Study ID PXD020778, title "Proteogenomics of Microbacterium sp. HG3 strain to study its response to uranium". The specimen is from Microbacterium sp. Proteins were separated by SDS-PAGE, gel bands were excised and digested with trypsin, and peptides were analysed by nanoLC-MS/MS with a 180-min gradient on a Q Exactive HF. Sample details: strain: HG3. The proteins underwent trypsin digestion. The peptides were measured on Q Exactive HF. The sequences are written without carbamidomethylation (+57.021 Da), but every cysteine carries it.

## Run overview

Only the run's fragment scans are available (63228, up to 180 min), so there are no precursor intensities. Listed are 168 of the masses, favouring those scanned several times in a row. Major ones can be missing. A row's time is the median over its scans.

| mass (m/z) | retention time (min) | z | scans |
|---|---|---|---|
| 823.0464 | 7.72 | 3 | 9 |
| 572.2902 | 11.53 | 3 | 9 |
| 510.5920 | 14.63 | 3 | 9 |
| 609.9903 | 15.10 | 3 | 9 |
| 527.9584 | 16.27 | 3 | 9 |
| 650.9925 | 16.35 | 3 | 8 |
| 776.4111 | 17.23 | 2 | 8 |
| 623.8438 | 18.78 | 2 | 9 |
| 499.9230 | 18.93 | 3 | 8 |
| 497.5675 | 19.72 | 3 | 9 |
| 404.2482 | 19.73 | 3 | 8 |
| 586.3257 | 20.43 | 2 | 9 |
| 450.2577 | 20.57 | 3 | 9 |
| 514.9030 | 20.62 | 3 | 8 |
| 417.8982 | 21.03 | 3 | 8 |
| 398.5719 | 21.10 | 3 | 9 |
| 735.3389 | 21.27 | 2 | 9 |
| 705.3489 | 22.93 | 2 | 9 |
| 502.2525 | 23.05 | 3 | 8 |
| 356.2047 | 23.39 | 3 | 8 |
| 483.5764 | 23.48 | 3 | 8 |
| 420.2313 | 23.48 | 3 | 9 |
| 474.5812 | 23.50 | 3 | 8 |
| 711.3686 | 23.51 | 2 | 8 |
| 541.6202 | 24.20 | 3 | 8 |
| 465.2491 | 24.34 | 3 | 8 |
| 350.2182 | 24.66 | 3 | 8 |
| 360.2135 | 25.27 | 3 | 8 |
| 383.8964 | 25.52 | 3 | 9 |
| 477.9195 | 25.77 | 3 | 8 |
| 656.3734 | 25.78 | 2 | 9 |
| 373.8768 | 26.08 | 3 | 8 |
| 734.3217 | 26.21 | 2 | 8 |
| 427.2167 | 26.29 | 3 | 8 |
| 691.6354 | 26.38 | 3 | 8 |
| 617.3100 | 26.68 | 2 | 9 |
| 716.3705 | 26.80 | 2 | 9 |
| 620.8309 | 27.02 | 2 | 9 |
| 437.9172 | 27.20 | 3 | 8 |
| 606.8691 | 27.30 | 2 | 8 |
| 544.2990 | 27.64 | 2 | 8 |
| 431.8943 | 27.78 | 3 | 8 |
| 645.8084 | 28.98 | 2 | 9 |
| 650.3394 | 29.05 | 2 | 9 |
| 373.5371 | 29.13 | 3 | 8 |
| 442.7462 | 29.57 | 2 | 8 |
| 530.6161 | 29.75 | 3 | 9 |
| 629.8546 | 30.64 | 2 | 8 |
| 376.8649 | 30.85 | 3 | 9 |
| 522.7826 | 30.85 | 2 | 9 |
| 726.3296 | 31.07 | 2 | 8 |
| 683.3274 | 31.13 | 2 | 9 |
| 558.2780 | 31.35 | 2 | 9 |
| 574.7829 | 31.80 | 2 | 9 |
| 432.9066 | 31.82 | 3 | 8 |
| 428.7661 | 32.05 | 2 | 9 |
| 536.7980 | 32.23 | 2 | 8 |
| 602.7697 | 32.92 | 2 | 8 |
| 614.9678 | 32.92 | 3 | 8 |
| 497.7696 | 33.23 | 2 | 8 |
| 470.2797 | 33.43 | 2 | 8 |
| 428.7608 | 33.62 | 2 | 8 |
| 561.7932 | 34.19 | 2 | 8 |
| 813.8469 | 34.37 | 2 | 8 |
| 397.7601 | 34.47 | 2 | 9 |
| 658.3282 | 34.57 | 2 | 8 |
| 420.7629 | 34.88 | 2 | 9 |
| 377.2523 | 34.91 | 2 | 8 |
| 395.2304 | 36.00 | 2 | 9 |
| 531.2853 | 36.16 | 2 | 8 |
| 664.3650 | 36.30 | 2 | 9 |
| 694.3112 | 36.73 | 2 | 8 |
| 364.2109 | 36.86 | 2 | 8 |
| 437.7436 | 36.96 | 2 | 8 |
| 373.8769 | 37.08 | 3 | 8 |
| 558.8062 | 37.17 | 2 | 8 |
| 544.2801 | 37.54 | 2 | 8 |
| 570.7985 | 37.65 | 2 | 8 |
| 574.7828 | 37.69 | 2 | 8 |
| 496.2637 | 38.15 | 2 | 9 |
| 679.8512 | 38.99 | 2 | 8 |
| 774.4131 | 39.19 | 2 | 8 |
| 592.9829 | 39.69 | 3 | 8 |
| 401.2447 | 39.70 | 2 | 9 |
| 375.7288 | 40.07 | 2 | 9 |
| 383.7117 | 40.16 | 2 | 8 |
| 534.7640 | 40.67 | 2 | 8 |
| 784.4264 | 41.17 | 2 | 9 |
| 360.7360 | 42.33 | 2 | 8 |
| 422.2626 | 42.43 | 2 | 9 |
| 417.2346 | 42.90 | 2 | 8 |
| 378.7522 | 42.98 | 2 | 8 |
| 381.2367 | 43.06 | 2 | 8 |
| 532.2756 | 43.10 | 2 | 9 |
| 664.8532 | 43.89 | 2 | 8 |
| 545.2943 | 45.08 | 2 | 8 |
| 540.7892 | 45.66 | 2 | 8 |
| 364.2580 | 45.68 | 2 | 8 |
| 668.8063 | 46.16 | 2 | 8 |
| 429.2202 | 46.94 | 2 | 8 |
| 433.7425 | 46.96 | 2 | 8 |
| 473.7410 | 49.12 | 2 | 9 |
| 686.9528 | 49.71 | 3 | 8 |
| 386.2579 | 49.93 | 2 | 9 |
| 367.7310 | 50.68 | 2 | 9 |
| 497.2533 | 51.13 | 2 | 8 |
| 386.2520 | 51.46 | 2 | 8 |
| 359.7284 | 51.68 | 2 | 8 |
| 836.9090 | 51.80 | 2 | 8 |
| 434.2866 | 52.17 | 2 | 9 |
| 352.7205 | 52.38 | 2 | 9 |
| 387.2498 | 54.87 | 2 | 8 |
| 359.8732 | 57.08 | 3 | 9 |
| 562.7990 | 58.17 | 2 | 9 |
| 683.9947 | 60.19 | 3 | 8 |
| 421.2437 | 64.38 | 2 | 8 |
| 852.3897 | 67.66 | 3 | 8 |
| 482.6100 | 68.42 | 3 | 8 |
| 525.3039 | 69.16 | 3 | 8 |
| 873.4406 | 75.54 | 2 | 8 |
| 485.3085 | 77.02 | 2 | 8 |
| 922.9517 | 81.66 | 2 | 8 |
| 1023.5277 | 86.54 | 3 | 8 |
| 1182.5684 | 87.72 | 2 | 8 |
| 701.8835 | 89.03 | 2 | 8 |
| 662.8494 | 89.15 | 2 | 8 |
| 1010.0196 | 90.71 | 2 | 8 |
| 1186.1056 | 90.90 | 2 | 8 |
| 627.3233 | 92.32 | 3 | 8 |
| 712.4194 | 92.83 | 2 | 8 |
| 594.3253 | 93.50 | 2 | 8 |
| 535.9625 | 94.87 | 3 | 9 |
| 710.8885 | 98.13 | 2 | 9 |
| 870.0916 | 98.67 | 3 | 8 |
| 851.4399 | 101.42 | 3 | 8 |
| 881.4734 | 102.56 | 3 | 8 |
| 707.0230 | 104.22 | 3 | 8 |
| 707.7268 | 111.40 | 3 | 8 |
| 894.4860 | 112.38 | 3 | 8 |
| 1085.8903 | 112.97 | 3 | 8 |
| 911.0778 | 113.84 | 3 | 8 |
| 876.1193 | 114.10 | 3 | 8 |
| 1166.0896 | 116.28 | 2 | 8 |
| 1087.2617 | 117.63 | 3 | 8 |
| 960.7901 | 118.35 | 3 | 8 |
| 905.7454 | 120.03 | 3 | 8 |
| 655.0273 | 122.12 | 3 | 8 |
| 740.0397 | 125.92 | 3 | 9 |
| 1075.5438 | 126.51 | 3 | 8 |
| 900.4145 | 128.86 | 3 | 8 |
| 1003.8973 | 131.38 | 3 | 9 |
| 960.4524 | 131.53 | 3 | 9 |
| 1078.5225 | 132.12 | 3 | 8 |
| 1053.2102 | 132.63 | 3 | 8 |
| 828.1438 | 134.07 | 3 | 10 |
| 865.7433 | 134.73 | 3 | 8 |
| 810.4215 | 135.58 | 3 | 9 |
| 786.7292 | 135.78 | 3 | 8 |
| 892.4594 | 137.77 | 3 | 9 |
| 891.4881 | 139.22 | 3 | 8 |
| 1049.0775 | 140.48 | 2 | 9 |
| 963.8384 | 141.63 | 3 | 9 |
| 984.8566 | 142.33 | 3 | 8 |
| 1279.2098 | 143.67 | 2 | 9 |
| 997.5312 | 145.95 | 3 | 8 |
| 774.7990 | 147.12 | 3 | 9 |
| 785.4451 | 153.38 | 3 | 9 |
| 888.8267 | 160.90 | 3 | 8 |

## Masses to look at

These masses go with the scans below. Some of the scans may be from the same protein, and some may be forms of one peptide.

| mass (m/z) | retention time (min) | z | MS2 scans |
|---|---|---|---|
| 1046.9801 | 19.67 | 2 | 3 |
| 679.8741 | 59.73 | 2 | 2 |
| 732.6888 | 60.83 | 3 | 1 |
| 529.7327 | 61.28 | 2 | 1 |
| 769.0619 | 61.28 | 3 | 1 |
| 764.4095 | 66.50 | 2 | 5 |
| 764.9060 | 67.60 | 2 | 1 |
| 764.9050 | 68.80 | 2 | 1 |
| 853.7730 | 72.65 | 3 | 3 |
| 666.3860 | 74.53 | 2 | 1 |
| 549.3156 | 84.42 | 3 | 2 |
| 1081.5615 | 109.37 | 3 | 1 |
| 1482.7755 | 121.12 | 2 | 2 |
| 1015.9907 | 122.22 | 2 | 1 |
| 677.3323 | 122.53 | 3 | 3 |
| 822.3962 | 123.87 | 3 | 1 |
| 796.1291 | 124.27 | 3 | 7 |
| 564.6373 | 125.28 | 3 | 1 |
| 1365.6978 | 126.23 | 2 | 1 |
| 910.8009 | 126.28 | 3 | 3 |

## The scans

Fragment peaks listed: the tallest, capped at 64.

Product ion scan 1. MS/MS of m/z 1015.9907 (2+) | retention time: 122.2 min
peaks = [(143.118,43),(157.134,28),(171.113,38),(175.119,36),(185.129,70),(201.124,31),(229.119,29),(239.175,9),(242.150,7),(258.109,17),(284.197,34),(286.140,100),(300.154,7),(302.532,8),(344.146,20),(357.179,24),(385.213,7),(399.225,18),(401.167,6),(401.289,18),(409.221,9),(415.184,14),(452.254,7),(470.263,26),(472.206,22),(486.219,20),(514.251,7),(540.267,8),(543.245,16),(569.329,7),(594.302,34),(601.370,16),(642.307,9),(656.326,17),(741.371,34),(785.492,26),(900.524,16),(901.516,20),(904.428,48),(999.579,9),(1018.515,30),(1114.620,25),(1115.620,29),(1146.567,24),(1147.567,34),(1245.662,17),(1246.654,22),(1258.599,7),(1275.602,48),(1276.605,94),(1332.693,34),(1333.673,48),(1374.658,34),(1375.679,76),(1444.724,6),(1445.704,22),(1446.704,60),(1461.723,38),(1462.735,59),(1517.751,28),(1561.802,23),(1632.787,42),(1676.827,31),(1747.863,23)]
Fragment ions:
175.12,y1
409.22,y3
594.30,y5
741.37,y6
904.43,y7
1146.57,y9
1275.60,y10
1374.66,y11
1445.70,y12
171.11,b2
286.14,b3
399.23,b4
514.25,b5
656.33,b7
143.12,a2
242.15,int(AAV)
258.11,int(DAA)
300.15,int(IDA)
344.15,int(DID)
357.18,int(DAAV)
415.18,int(DIDA)
1147.57,y9 isotope
1276.61,y10 isotope
1446.70,y12 isotope
Hits:
#1 GIDIDAAVEEIYFGQFSR at M+1 | possible, 40%

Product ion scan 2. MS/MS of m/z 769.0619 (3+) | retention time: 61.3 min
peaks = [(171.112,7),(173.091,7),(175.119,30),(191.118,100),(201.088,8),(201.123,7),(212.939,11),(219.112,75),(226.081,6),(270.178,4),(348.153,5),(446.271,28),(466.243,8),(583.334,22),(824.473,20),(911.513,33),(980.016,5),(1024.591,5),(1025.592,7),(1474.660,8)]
Fragment ions:
175.12,y1
446.27,y4
583.33,y5
824.47,y8
911.51,y9
1024.59,y10
219.11,b2
348.15,b3
191.12,a2
171.11,int(GL)
173.09,int(AE-CO)
201.09,int(AE)
201.12,int(TV)
1025.59,y10 isotope
Hits:
#1 FAENGTVYRNELSGALHGLTR | probable, 90%

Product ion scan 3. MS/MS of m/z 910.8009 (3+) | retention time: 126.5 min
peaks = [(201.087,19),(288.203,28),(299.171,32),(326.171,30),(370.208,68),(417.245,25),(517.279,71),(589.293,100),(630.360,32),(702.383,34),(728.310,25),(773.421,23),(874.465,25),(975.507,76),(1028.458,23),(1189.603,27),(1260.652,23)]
Fragment ions:
288.20,y2
417.25,y3
589.29,y5
702.38,y6
773.42,y7
874.47,y8
975.51,y9
1189.60,y11
1260.65,y12
299.17,b3
370.21,b4
517.28,b5
630.36,b6
201.09,int(AE)
326.17,int(PID)
Hits:
#1 AVQAFIPIDSDAELADVTTALGDELR | confident, 99%

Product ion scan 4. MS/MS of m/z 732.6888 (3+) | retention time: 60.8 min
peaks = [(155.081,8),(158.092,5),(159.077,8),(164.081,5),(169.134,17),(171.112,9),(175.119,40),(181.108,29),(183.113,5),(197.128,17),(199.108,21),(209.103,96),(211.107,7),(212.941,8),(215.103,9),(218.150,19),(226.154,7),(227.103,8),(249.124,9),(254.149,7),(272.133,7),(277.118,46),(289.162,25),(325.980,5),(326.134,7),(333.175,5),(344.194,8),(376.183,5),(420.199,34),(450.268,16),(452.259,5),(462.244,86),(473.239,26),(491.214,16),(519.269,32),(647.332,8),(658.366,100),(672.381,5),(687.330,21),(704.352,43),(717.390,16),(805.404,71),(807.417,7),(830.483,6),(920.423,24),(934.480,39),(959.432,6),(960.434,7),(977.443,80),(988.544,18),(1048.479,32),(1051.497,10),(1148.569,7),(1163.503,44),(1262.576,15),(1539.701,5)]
Fragment ions:
175.12,y1
289.16,y2
420.20,y3
519.27,y4
647.33,y5
704.35,y6
805.40,y7
920.42,y8
977.44,y9
1048.48,y10
1163.50,y11
1262.58,y12
209.10,b2
462.24,b5
658.37,b7
934.48,b9
1148.57,b11
158.09,y1-NH3
272.13,y2-NH3
687.33,y6-NH3
959.43,y9-H2O
181.11,a2
155.08,int(PG)
159.08,int(TG)
169.13,int(VP-CO)
197.13,int(VP)
215.10,int(VD)
249.12,int(FE-CO)
254.15,int(PGV)
277.12,int(FE)
344.19,int(PVF)
376.18,int(VFE)
450.27,int(PGVPV)
473.24,int(PVFE)
491.21,int(FEVD)
Hits:
#1 HAPGVPVFEVDAGDTGQVMNR | confident, 99%

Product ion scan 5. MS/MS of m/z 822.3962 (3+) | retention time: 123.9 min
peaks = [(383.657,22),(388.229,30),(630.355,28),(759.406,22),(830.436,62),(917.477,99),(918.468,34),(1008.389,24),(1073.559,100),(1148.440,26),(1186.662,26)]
Fragment ions:
388.23,y3
630.36,y5
759.41,y6
830.44,y7
917.48,y8
1073.56,y10
1186.66,y11
1008.39,b9
1148.44,b11-H2O
Hits:
#1 YDGEDLDEAASLLGVSAEELVNR | probable, 90%

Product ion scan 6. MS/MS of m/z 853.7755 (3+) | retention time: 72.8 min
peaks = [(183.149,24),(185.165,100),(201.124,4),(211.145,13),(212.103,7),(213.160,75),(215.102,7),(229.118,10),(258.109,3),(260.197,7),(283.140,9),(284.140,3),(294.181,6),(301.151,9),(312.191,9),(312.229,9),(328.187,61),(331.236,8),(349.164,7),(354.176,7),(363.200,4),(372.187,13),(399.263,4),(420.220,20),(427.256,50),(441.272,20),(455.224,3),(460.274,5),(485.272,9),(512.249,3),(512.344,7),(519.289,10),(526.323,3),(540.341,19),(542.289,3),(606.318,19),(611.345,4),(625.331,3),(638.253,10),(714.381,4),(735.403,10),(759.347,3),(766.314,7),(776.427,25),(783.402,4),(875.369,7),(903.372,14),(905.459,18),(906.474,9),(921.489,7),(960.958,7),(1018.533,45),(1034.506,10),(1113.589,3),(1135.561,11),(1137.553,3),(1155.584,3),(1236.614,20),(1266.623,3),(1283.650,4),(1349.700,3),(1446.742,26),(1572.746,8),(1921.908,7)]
Fragment ions:
363.20,y3
420.22,y4
519.29,y5
606.32,y6
776.43,y8
905.46,y9
1034.51,y10
1135.56,y11
1236.61,y12
1349.70,y13
1446.74,y14
301.15,b4
372.19,b5
485.27,b6
714.38,b9
1113.59,b14
212.10,b3-H2O
283.14,b4-H2O
354.18,b5-H2O
625.33,b8-H2O
783.40,b10-H2O
294.18,int(PIT-H2O)
312.19,int(PIT)
Hits:
#1 AASAAITGASVGGVPITTEEGLSVGSTR | probable, 90%
Apparently also in the isolation window: VIVDLVPNHSSDQHPWFQEALK, 3+, precursor 853.77. Ions: b2 213.16, y2 260.20, b3 312.23, y3 331.24, b4 427.26, y4 460.27, b5 540.34, y6 735.40, y7 921.49, y8 1018.53, y10 1283.65, y13 1572.75

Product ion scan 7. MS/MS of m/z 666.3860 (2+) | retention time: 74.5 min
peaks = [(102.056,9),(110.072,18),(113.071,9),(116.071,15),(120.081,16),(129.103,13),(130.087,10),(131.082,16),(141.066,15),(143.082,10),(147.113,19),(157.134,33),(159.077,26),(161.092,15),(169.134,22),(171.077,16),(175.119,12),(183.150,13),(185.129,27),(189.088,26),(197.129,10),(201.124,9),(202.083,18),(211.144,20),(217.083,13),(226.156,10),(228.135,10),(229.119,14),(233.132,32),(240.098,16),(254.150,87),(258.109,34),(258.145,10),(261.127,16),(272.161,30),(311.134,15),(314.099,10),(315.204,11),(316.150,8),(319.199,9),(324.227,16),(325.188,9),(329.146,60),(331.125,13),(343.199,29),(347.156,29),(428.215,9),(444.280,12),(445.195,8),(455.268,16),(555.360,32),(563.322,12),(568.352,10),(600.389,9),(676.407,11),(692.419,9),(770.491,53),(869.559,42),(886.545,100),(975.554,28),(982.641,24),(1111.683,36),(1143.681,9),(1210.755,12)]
Fragment ions:
147.11,y1
319.20,y3
563.32,y5
676.41,y6
886.55,y8
1143.68,y11
189.09,b2
347.16,b4
129.10,y1-H2O
130.09,y1-NH3
201.12,y2-NH3
171.08,b2-H2O
258.11,b3-H2O
329.15,b4-H2O
428.22,b5-H2O
161.09,a2
258.15,int(SAV)
324.23,int(PII)
455.27,int(PIIM)
568.35,int(PIIML)
Hits:
#1 STSAVPIIMLTAK | confident, 99%
Apparently also in the isolation window: GTLAINSEVEIVGLRPTVK, 3+, precursor 666.05. Ions: b2 159.08, b3 272.16, b4 343.20, y4 444.28, y7 770.49, y8 869.56, y9 982.64, y10 1111.68, y11 1210.76

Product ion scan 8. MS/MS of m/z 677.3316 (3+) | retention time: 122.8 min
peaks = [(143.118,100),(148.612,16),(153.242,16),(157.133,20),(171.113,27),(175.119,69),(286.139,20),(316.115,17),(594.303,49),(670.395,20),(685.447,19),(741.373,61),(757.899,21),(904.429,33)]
Fragment ions:
175.12,y1
594.30,y5
741.37,y6
904.43,y7
171.11,b2
286.14,b3
143.12,a2
Hits:
#1 GIDIDAAVEEIYFGQFSR | probable, 90%

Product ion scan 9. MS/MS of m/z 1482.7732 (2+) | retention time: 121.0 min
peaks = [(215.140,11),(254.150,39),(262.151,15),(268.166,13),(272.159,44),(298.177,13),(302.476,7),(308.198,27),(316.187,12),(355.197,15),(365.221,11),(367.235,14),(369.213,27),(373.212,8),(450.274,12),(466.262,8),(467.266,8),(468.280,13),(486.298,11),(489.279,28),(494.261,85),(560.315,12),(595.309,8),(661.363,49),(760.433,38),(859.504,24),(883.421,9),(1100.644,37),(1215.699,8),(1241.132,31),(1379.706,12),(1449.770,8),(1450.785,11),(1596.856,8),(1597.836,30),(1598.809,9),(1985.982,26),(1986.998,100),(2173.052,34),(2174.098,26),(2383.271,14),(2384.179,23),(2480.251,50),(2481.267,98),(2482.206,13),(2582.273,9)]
Fragment ions:
262.15,y2
489.28,y5
560.32,y6
661.36,y7
760.43,y8
859.50,y9
1100.64,y11
1449.77,y14
1596.86,y15
1985.98,y18
272.16,b3
486.30,b5
254.15,b3-H2O
367.24,b4-H2O
468.28,b5-H2O
268.17,int(PLG)
298.18,int(TIT-H2O)
308.20,int(PPL)
316.19,int(TIT)
365.22,int(PPLG)
494.26,int(PPLGE)
1450.79,y14 isotope
Hits:
#1 VATITPPLGEPYEFAYDQIVVTAGAVSR | probable, 90%

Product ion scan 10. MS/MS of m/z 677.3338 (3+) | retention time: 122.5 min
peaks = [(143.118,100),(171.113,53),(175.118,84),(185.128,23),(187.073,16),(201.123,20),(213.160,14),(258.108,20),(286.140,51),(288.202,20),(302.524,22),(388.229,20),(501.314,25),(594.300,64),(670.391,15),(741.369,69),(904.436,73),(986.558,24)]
The same precursor as scan 8 and at about the same time. Recurring here: that scan's b2, b3, y1, y5, y6 and y7.
Fragment ions:
175.12,y1
594.30,y5
741.37,y6
904.44,y7
171.11,b2
286.14,b3
143.12,a2
187.07,int(DA)
258.11,int(DAA)
Hits:
#1 GIDIDAAVEEIYFGQFSR | probable, 90%

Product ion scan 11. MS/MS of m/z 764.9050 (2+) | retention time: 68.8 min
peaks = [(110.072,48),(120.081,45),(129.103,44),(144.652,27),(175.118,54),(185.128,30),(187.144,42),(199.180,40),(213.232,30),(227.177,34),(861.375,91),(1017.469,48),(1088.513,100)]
Fragment ions:
175.12,y1
861.38,y9
1017.47,y11
1088.51,y12
227.18,b2
199.18,a2
185.13,int(LA)
Hits:
#1 LLTLAGVGDAAAN(deam)ADR | likely, 75%

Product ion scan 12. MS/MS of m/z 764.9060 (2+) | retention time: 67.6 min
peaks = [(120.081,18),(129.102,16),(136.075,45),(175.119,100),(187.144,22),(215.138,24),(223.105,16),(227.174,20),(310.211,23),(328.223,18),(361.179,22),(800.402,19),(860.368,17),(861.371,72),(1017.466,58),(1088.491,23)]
Fragment ions:
175.12,y1
361.18,y3
861.37,y9
1017.47,y11
1088.49,y12
227.17,b2
328.22,b3
310.21,b3-H2O
187.14,int(LT-CO)
215.14,int(LT)
Hits:
#1 LLTLAGVGDAAAN(deam)ADR | probable, 85%

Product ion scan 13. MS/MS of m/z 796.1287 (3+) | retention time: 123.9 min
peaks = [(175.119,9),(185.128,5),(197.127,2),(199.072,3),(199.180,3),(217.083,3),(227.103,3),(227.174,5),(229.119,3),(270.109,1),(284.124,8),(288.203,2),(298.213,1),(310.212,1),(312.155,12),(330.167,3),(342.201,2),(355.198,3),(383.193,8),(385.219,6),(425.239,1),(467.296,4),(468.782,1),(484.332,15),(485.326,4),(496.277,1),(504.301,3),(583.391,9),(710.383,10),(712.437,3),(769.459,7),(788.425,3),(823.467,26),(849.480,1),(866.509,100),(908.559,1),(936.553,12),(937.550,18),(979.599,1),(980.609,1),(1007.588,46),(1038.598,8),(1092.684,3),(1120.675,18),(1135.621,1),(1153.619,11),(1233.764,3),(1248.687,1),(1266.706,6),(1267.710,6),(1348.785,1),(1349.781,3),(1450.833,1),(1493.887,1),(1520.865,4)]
Fragment ions:
175.12,y1
288.20,y2
484.33,y4
583.39,y5
712.44,y6
769.46,y7
866.51,y8
937.55,y9
1038.60,y10
1153.62,y11
1266.71,y12
1450.83,y14
385.22,b3
710.38,b6
823.47,b7
936.55,b8
468.78,b8++
1007.59,b9
504.30,b9++
1120.68,b10
1233.76,b11
1348.79,b12
1520.87,b14
467.30,y4-NH3
849.48,y8-NH3
425.24,y8-NH3++
1135.62,y11-H2O
1248.69,y12-H2O
908.56,a8
979.60,a9
1092.68,a10
185.13,int(LA)
197.13,int(VP)
199.07,int(DT-H2O)
199.18,int(LL-CO)
217.08,int(DT)
227.10,int(PE)
227.17,int(LL)
229.12,int(ID)
284.12,int(PGE)
298.21,int(LLA)
310.21,int(PVL)
312.16,int(DVP)
330.17,int(LDT)
342.20,int(ILD)
383.19,int(PGEV)
980.61,a9 isotope
1267.71,y12 isotope
Hits:
#1 RIDVPELLAILDTAPGEVPVLR | confident, 99%

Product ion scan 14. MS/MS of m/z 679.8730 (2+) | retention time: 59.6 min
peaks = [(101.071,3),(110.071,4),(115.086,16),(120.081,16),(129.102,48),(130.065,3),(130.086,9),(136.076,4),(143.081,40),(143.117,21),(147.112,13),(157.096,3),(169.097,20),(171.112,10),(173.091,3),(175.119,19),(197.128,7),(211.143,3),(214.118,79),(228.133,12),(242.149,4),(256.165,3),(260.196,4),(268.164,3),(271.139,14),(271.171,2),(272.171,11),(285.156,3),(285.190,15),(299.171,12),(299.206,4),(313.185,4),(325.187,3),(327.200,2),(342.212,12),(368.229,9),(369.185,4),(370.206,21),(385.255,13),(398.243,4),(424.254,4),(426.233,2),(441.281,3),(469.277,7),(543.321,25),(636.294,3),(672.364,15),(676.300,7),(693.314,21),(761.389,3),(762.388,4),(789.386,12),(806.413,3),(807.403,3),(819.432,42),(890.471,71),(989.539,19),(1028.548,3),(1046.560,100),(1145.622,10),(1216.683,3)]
Fragment ions:
175.12,y1
385.26,y3
543.32,y5
672.36,y6
819.43,y7
890.47,y8
989.54,y9
1046.56,y10
1145.62,y11
1216.68,y12
143.08,b2
214.12,b3
313.19,b4
370.21,b5
469.28,b6
368.23,y3-NH3
1028.55,y10-H2O
115.09,a2
285.19,a4
342.21,a5
441.28,a6
129.10,int(VG-CO)
143.12,int(AV-CO)
157.10,int(VG)
171.11,int(AV)
211.14,int(PL)
228.13,int(AVG)
242.15,int(AAV)
256.17,int(VGV)
299.17,int(AAVG)
327.20,int(AVGV)
120.08,F immonium
Hits:
#1 AAAVGVAFEGTPLR | confident, 99%

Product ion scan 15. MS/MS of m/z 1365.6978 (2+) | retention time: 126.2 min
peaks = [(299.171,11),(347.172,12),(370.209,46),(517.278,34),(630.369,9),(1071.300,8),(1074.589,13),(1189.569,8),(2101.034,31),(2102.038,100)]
Same neutral mass as scan 3, in a different charge state and at about the same time. The peaks in common include that scan's b3, b4 and b5.
Fragment ions:
1074.59,y10
2101.03,y20
299.17,b3
370.21,b4
517.28,b5
347.17,int(QAF)
Hits:
#1 AVQAFIPIDSDAELADVTTALGDELR | possible, 60%

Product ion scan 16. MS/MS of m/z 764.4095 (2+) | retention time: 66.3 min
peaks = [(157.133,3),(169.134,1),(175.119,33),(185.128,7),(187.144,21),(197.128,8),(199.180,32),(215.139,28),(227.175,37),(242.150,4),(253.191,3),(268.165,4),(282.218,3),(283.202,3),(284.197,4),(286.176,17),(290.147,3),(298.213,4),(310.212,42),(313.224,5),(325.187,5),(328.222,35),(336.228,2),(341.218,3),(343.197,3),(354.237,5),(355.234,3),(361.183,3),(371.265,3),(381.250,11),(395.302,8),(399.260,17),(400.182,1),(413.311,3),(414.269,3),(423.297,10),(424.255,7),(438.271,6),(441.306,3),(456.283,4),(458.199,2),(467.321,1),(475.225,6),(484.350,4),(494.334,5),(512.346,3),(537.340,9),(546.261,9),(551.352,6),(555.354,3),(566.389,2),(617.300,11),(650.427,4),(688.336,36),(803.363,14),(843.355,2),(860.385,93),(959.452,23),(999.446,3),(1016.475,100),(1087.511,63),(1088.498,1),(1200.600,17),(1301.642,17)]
Relative to scan 12, the neutral mass is about 0.99 Da lighter. Shared peaks include that scan's b2, b3, y1 and y3. Shifted by that mass: scan 12's y9 to 860.39, y11 to 1016.48, y12 to 1087.51.
Fragment ions:
175.12,y1
290.15,y2
361.18,y3
475.23,y4
546.26,y5
617.30,y6
688.34,y7
803.36,y8
860.39,y9
959.45,y10
1016.48,y11
1087.51,y12
1200.60,y13
1301.64,y14
227.18,b2
328.22,b3
441.31,b4
512.35,b5
458.20,y4-NH3
843.36,y9-NH3
999.45,y11-NH3
310.21,b3-H2O
423.30,b4-H2O
494.33,b5-H2O
551.35,b6-H2O
650.43,b7-H2O
199.18,a2
413.31,a4
484.35,a5
157.13,int(LA-CO)
185.13,int(LA)
187.14,int(LT-CO)
197.13,int(LT-H2O)
215.14,int(LT)
242.15,int(LAG)
268.17,int(TLA-H2O)
286.18,int(TLA)
341.22,int(LAGV)
343.20,int(TLAG)
399.26,int(LTLA)
Hits:
#1 LLTLAGVGDAAANADR | confident, 99%

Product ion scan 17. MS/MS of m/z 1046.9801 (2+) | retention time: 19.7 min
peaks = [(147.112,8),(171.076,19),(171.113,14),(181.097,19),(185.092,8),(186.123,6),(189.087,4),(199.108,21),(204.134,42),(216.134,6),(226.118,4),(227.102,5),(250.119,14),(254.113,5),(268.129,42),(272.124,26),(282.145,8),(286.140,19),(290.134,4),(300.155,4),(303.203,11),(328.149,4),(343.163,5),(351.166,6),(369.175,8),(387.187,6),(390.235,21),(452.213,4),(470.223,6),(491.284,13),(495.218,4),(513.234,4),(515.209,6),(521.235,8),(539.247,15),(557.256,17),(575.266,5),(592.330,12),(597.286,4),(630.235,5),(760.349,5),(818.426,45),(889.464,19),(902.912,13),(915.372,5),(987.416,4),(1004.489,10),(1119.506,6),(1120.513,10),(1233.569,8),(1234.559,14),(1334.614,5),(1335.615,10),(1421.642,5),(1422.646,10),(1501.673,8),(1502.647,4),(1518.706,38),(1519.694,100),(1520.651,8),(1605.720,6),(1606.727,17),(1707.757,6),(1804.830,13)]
Fragment ions:
147.11,y1
204.13,y2
303.20,y3
390.24,y4
491.28,y5
592.33,y6
818.43,y8
889.46,y9
1004.49,y10
1119.51,y11
1233.57,y12
1334.61,y13
1421.64,y14
1518.71,y15
1605.72,y16
189.09,b2
290.13,b3
387.19,b4
575.27,b6
186.12,y2-H2O
1501.67,y15-NH3
171.08,b2-H2O
272.12,b3-H2O
369.18,b4-H2O
470.22,b5-H2O
557.26,b6-H2O
171.11,int(TP-CO)
181.10,int(TP-H2O)
185.09,int(SP)
199.11,int(TP)
227.10,int(PE)
268.13,int(PTS-H2O)
282.15,int(TTP-H2O)
286.14,int(PTS)
300.16,int(TTP)
328.15,int(PET)
515.21,int(PSTND)
630.24,int(PSTNDD)
Hits:
#1 STTPTSPSTNDDAPETTSVGK | confident, 99%

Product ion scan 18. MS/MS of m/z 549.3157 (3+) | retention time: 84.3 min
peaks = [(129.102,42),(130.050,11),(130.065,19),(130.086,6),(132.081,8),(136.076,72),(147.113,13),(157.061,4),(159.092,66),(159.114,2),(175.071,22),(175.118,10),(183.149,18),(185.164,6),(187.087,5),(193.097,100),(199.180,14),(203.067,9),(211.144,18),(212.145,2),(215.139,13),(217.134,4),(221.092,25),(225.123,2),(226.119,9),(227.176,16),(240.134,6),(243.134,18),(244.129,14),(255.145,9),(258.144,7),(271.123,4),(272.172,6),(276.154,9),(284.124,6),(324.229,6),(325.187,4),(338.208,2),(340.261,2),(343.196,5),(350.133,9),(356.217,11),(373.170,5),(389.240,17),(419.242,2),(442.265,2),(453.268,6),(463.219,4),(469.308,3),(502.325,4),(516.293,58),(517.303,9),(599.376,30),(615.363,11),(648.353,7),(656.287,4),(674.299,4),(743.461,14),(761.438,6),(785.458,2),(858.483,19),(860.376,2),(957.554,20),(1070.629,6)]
Fragment ions:
175.12,y1
272.17,y2
419.24,y3
516.29,y4
615.36,y5
743.46,y6
858.48,y7
957.55,y8
1070.63,y9
221.09,b2
350.13,b3
463.22,b4
255.15,y2-NH3
193.10,a2
199.18,int(LL-CO)
215.14,int(EL-CO)
225.12,int(EL-H2O)
227.18,int(LL)
243.13,int(EL)
244.13,int(DK)
338.21,int(ELL-H2O)
340.26,int(LLI)
343.20,int(VDK)
356.22,int(ELL)
442.27,int(VDKV)
136.08,Y immonium
Hits:
#1 GYELLIVDKVPFPR | confident, 99%
Apparently also in the isolation window: DSVDKEWWPILEK, 3+, precursor 548.95. Ions: y1 147.11, b2 203.07, y2 276.15, y3 389.24, y4 502.33, y5 599.38, b6 674.30, y6 785.46, b7 860.38

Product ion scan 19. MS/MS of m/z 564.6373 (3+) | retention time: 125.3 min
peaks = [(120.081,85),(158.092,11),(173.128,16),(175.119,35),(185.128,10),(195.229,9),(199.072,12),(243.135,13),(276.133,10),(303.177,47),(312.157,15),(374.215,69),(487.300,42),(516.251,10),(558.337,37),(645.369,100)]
Fragment ions:
175.12,y1
303.18,y3
374.22,y4
487.30,y5
558.34,y6
645.37,y7
158.09,y1-NH3
199.07,b2-H2O
312.16,b3-H2O
516.25,b5-H2O
185.13,int(AL)
243.14,int(LE)
276.13,int(FGA)
120.08,F immonium
Hits:
#1 ESLFGALESLSAIAGAR | probable, 90%

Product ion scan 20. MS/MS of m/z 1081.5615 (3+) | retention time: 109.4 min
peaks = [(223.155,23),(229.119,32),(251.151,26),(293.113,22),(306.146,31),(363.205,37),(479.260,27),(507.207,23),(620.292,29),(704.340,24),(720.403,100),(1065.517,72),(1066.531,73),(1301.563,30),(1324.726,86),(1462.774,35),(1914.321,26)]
Fragment ions:
1324.73,y13
293.11,b2
507.21,b4
620.29,b5
Hits:
#1 EYVDLVASWGPALLGHAHPEIVAAVQEAAAR at M+2 | possible, 60%

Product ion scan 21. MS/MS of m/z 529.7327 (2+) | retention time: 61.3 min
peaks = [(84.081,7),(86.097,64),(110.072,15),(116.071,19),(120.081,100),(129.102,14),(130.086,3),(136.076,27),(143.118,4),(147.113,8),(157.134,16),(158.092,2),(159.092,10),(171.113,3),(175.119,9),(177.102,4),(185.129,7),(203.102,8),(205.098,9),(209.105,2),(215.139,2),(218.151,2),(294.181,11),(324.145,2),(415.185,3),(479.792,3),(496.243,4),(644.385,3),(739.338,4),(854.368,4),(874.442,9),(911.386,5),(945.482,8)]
Fragment ions:
147.11,y1
294.18,y2
496.24,y4
739.34,y6
854.37,y7
911.39,y8
205.10,b2
129.10,y1-H2O
130.09,y1-NH3
177.10,a2
84.08,K-NH3 immonium
120.08,F immonium
159.09,W immonium
Hits:
#1 FGDGWSDFK | confident, 99%
Apparently also in the isolation window: IADDIVAWR, 2+, precursor 529.79. Ions: y1 175.12, b2 185.13, b4 415.19, y5 644.39, y7 874.44, y8 945.48

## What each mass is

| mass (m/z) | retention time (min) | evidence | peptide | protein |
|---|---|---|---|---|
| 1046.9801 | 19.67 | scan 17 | STTPTSPSTNDDAPETTSVGK | - |
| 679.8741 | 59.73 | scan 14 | AAAVGVAFEGTPLR | UDP-N-acetylglucosamine--N-acetylmuramyl-(Pentapeptide) pyrophosphoryl-undecaprenol N-acetylglucosamine transferase (A0ACD4BA64) |
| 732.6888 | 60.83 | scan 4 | HAPGVPVFEVDAGDTGQVMNR | - |
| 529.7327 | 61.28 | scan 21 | FGDGWSDFK | - |
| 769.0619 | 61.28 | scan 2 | FAENGTVYRNELSGALHGLTR | - |
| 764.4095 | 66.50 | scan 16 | LLTLAGVGDAAANADR | - |
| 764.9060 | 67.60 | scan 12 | LLTLAGVGDAAAN(deam)ADR | - |
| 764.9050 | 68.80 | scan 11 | LLTLAGVGDAAAN(deam)ADR (uncertain) | - |
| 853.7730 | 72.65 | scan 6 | AASAAITGASVGGVPITTEEGLSVGSTR | - |
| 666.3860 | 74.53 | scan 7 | STSAVPIIMLTAK | Response regulator transcription factor (A0ACD4B3B3) |
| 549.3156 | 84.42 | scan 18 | GYELLIVDKVPFPR | UDP-N-acetylglucosamine--N-acetylmuramyl-(Pentapeptide) pyrophosphoryl-undecaprenol N-acetylglucosamine transferase (A0ACD4BA64) |
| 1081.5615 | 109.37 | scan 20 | EYVDLVASWGPALLGHAHPEIVAAVQEAAAR at M+2 (uncertain) | - |
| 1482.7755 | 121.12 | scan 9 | VATITPPLGEPYEFAYDQIVVTAGAVSR | - |
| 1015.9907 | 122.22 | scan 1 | GIDIDAAVEEIYFGQFSR at M+1 (only a guess) | - |
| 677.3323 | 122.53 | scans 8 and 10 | GIDIDAAVEEIYFGQFSR | - |
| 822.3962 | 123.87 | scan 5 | YDGEDLDEAASLLGVSAEELVNR | - |
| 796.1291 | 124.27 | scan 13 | RIDVPELLAILDTAPGEVPVLR | - |
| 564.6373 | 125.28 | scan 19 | ESLFGALESLSAIAGAR | - |
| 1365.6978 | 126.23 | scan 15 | AVQAFIPIDSDAELADVTTALGDELR (uncertain) | - |
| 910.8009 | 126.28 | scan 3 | AVQAFIPIDSDAELADVTTALGDELR | - |

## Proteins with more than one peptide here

- Scans 14 and 18: 2 peptides of UDP-N-acetylglucosamine--N-acetylmuramyl-(Pentapeptide) pyrophosphoryl-undecaprenol N-acetylglucosamine transferase (NMQ05_07175, A0ACD4BA64, Microbacterium maritypicum). These scans cover residues 52-65 and 139-152 of its 358 residues.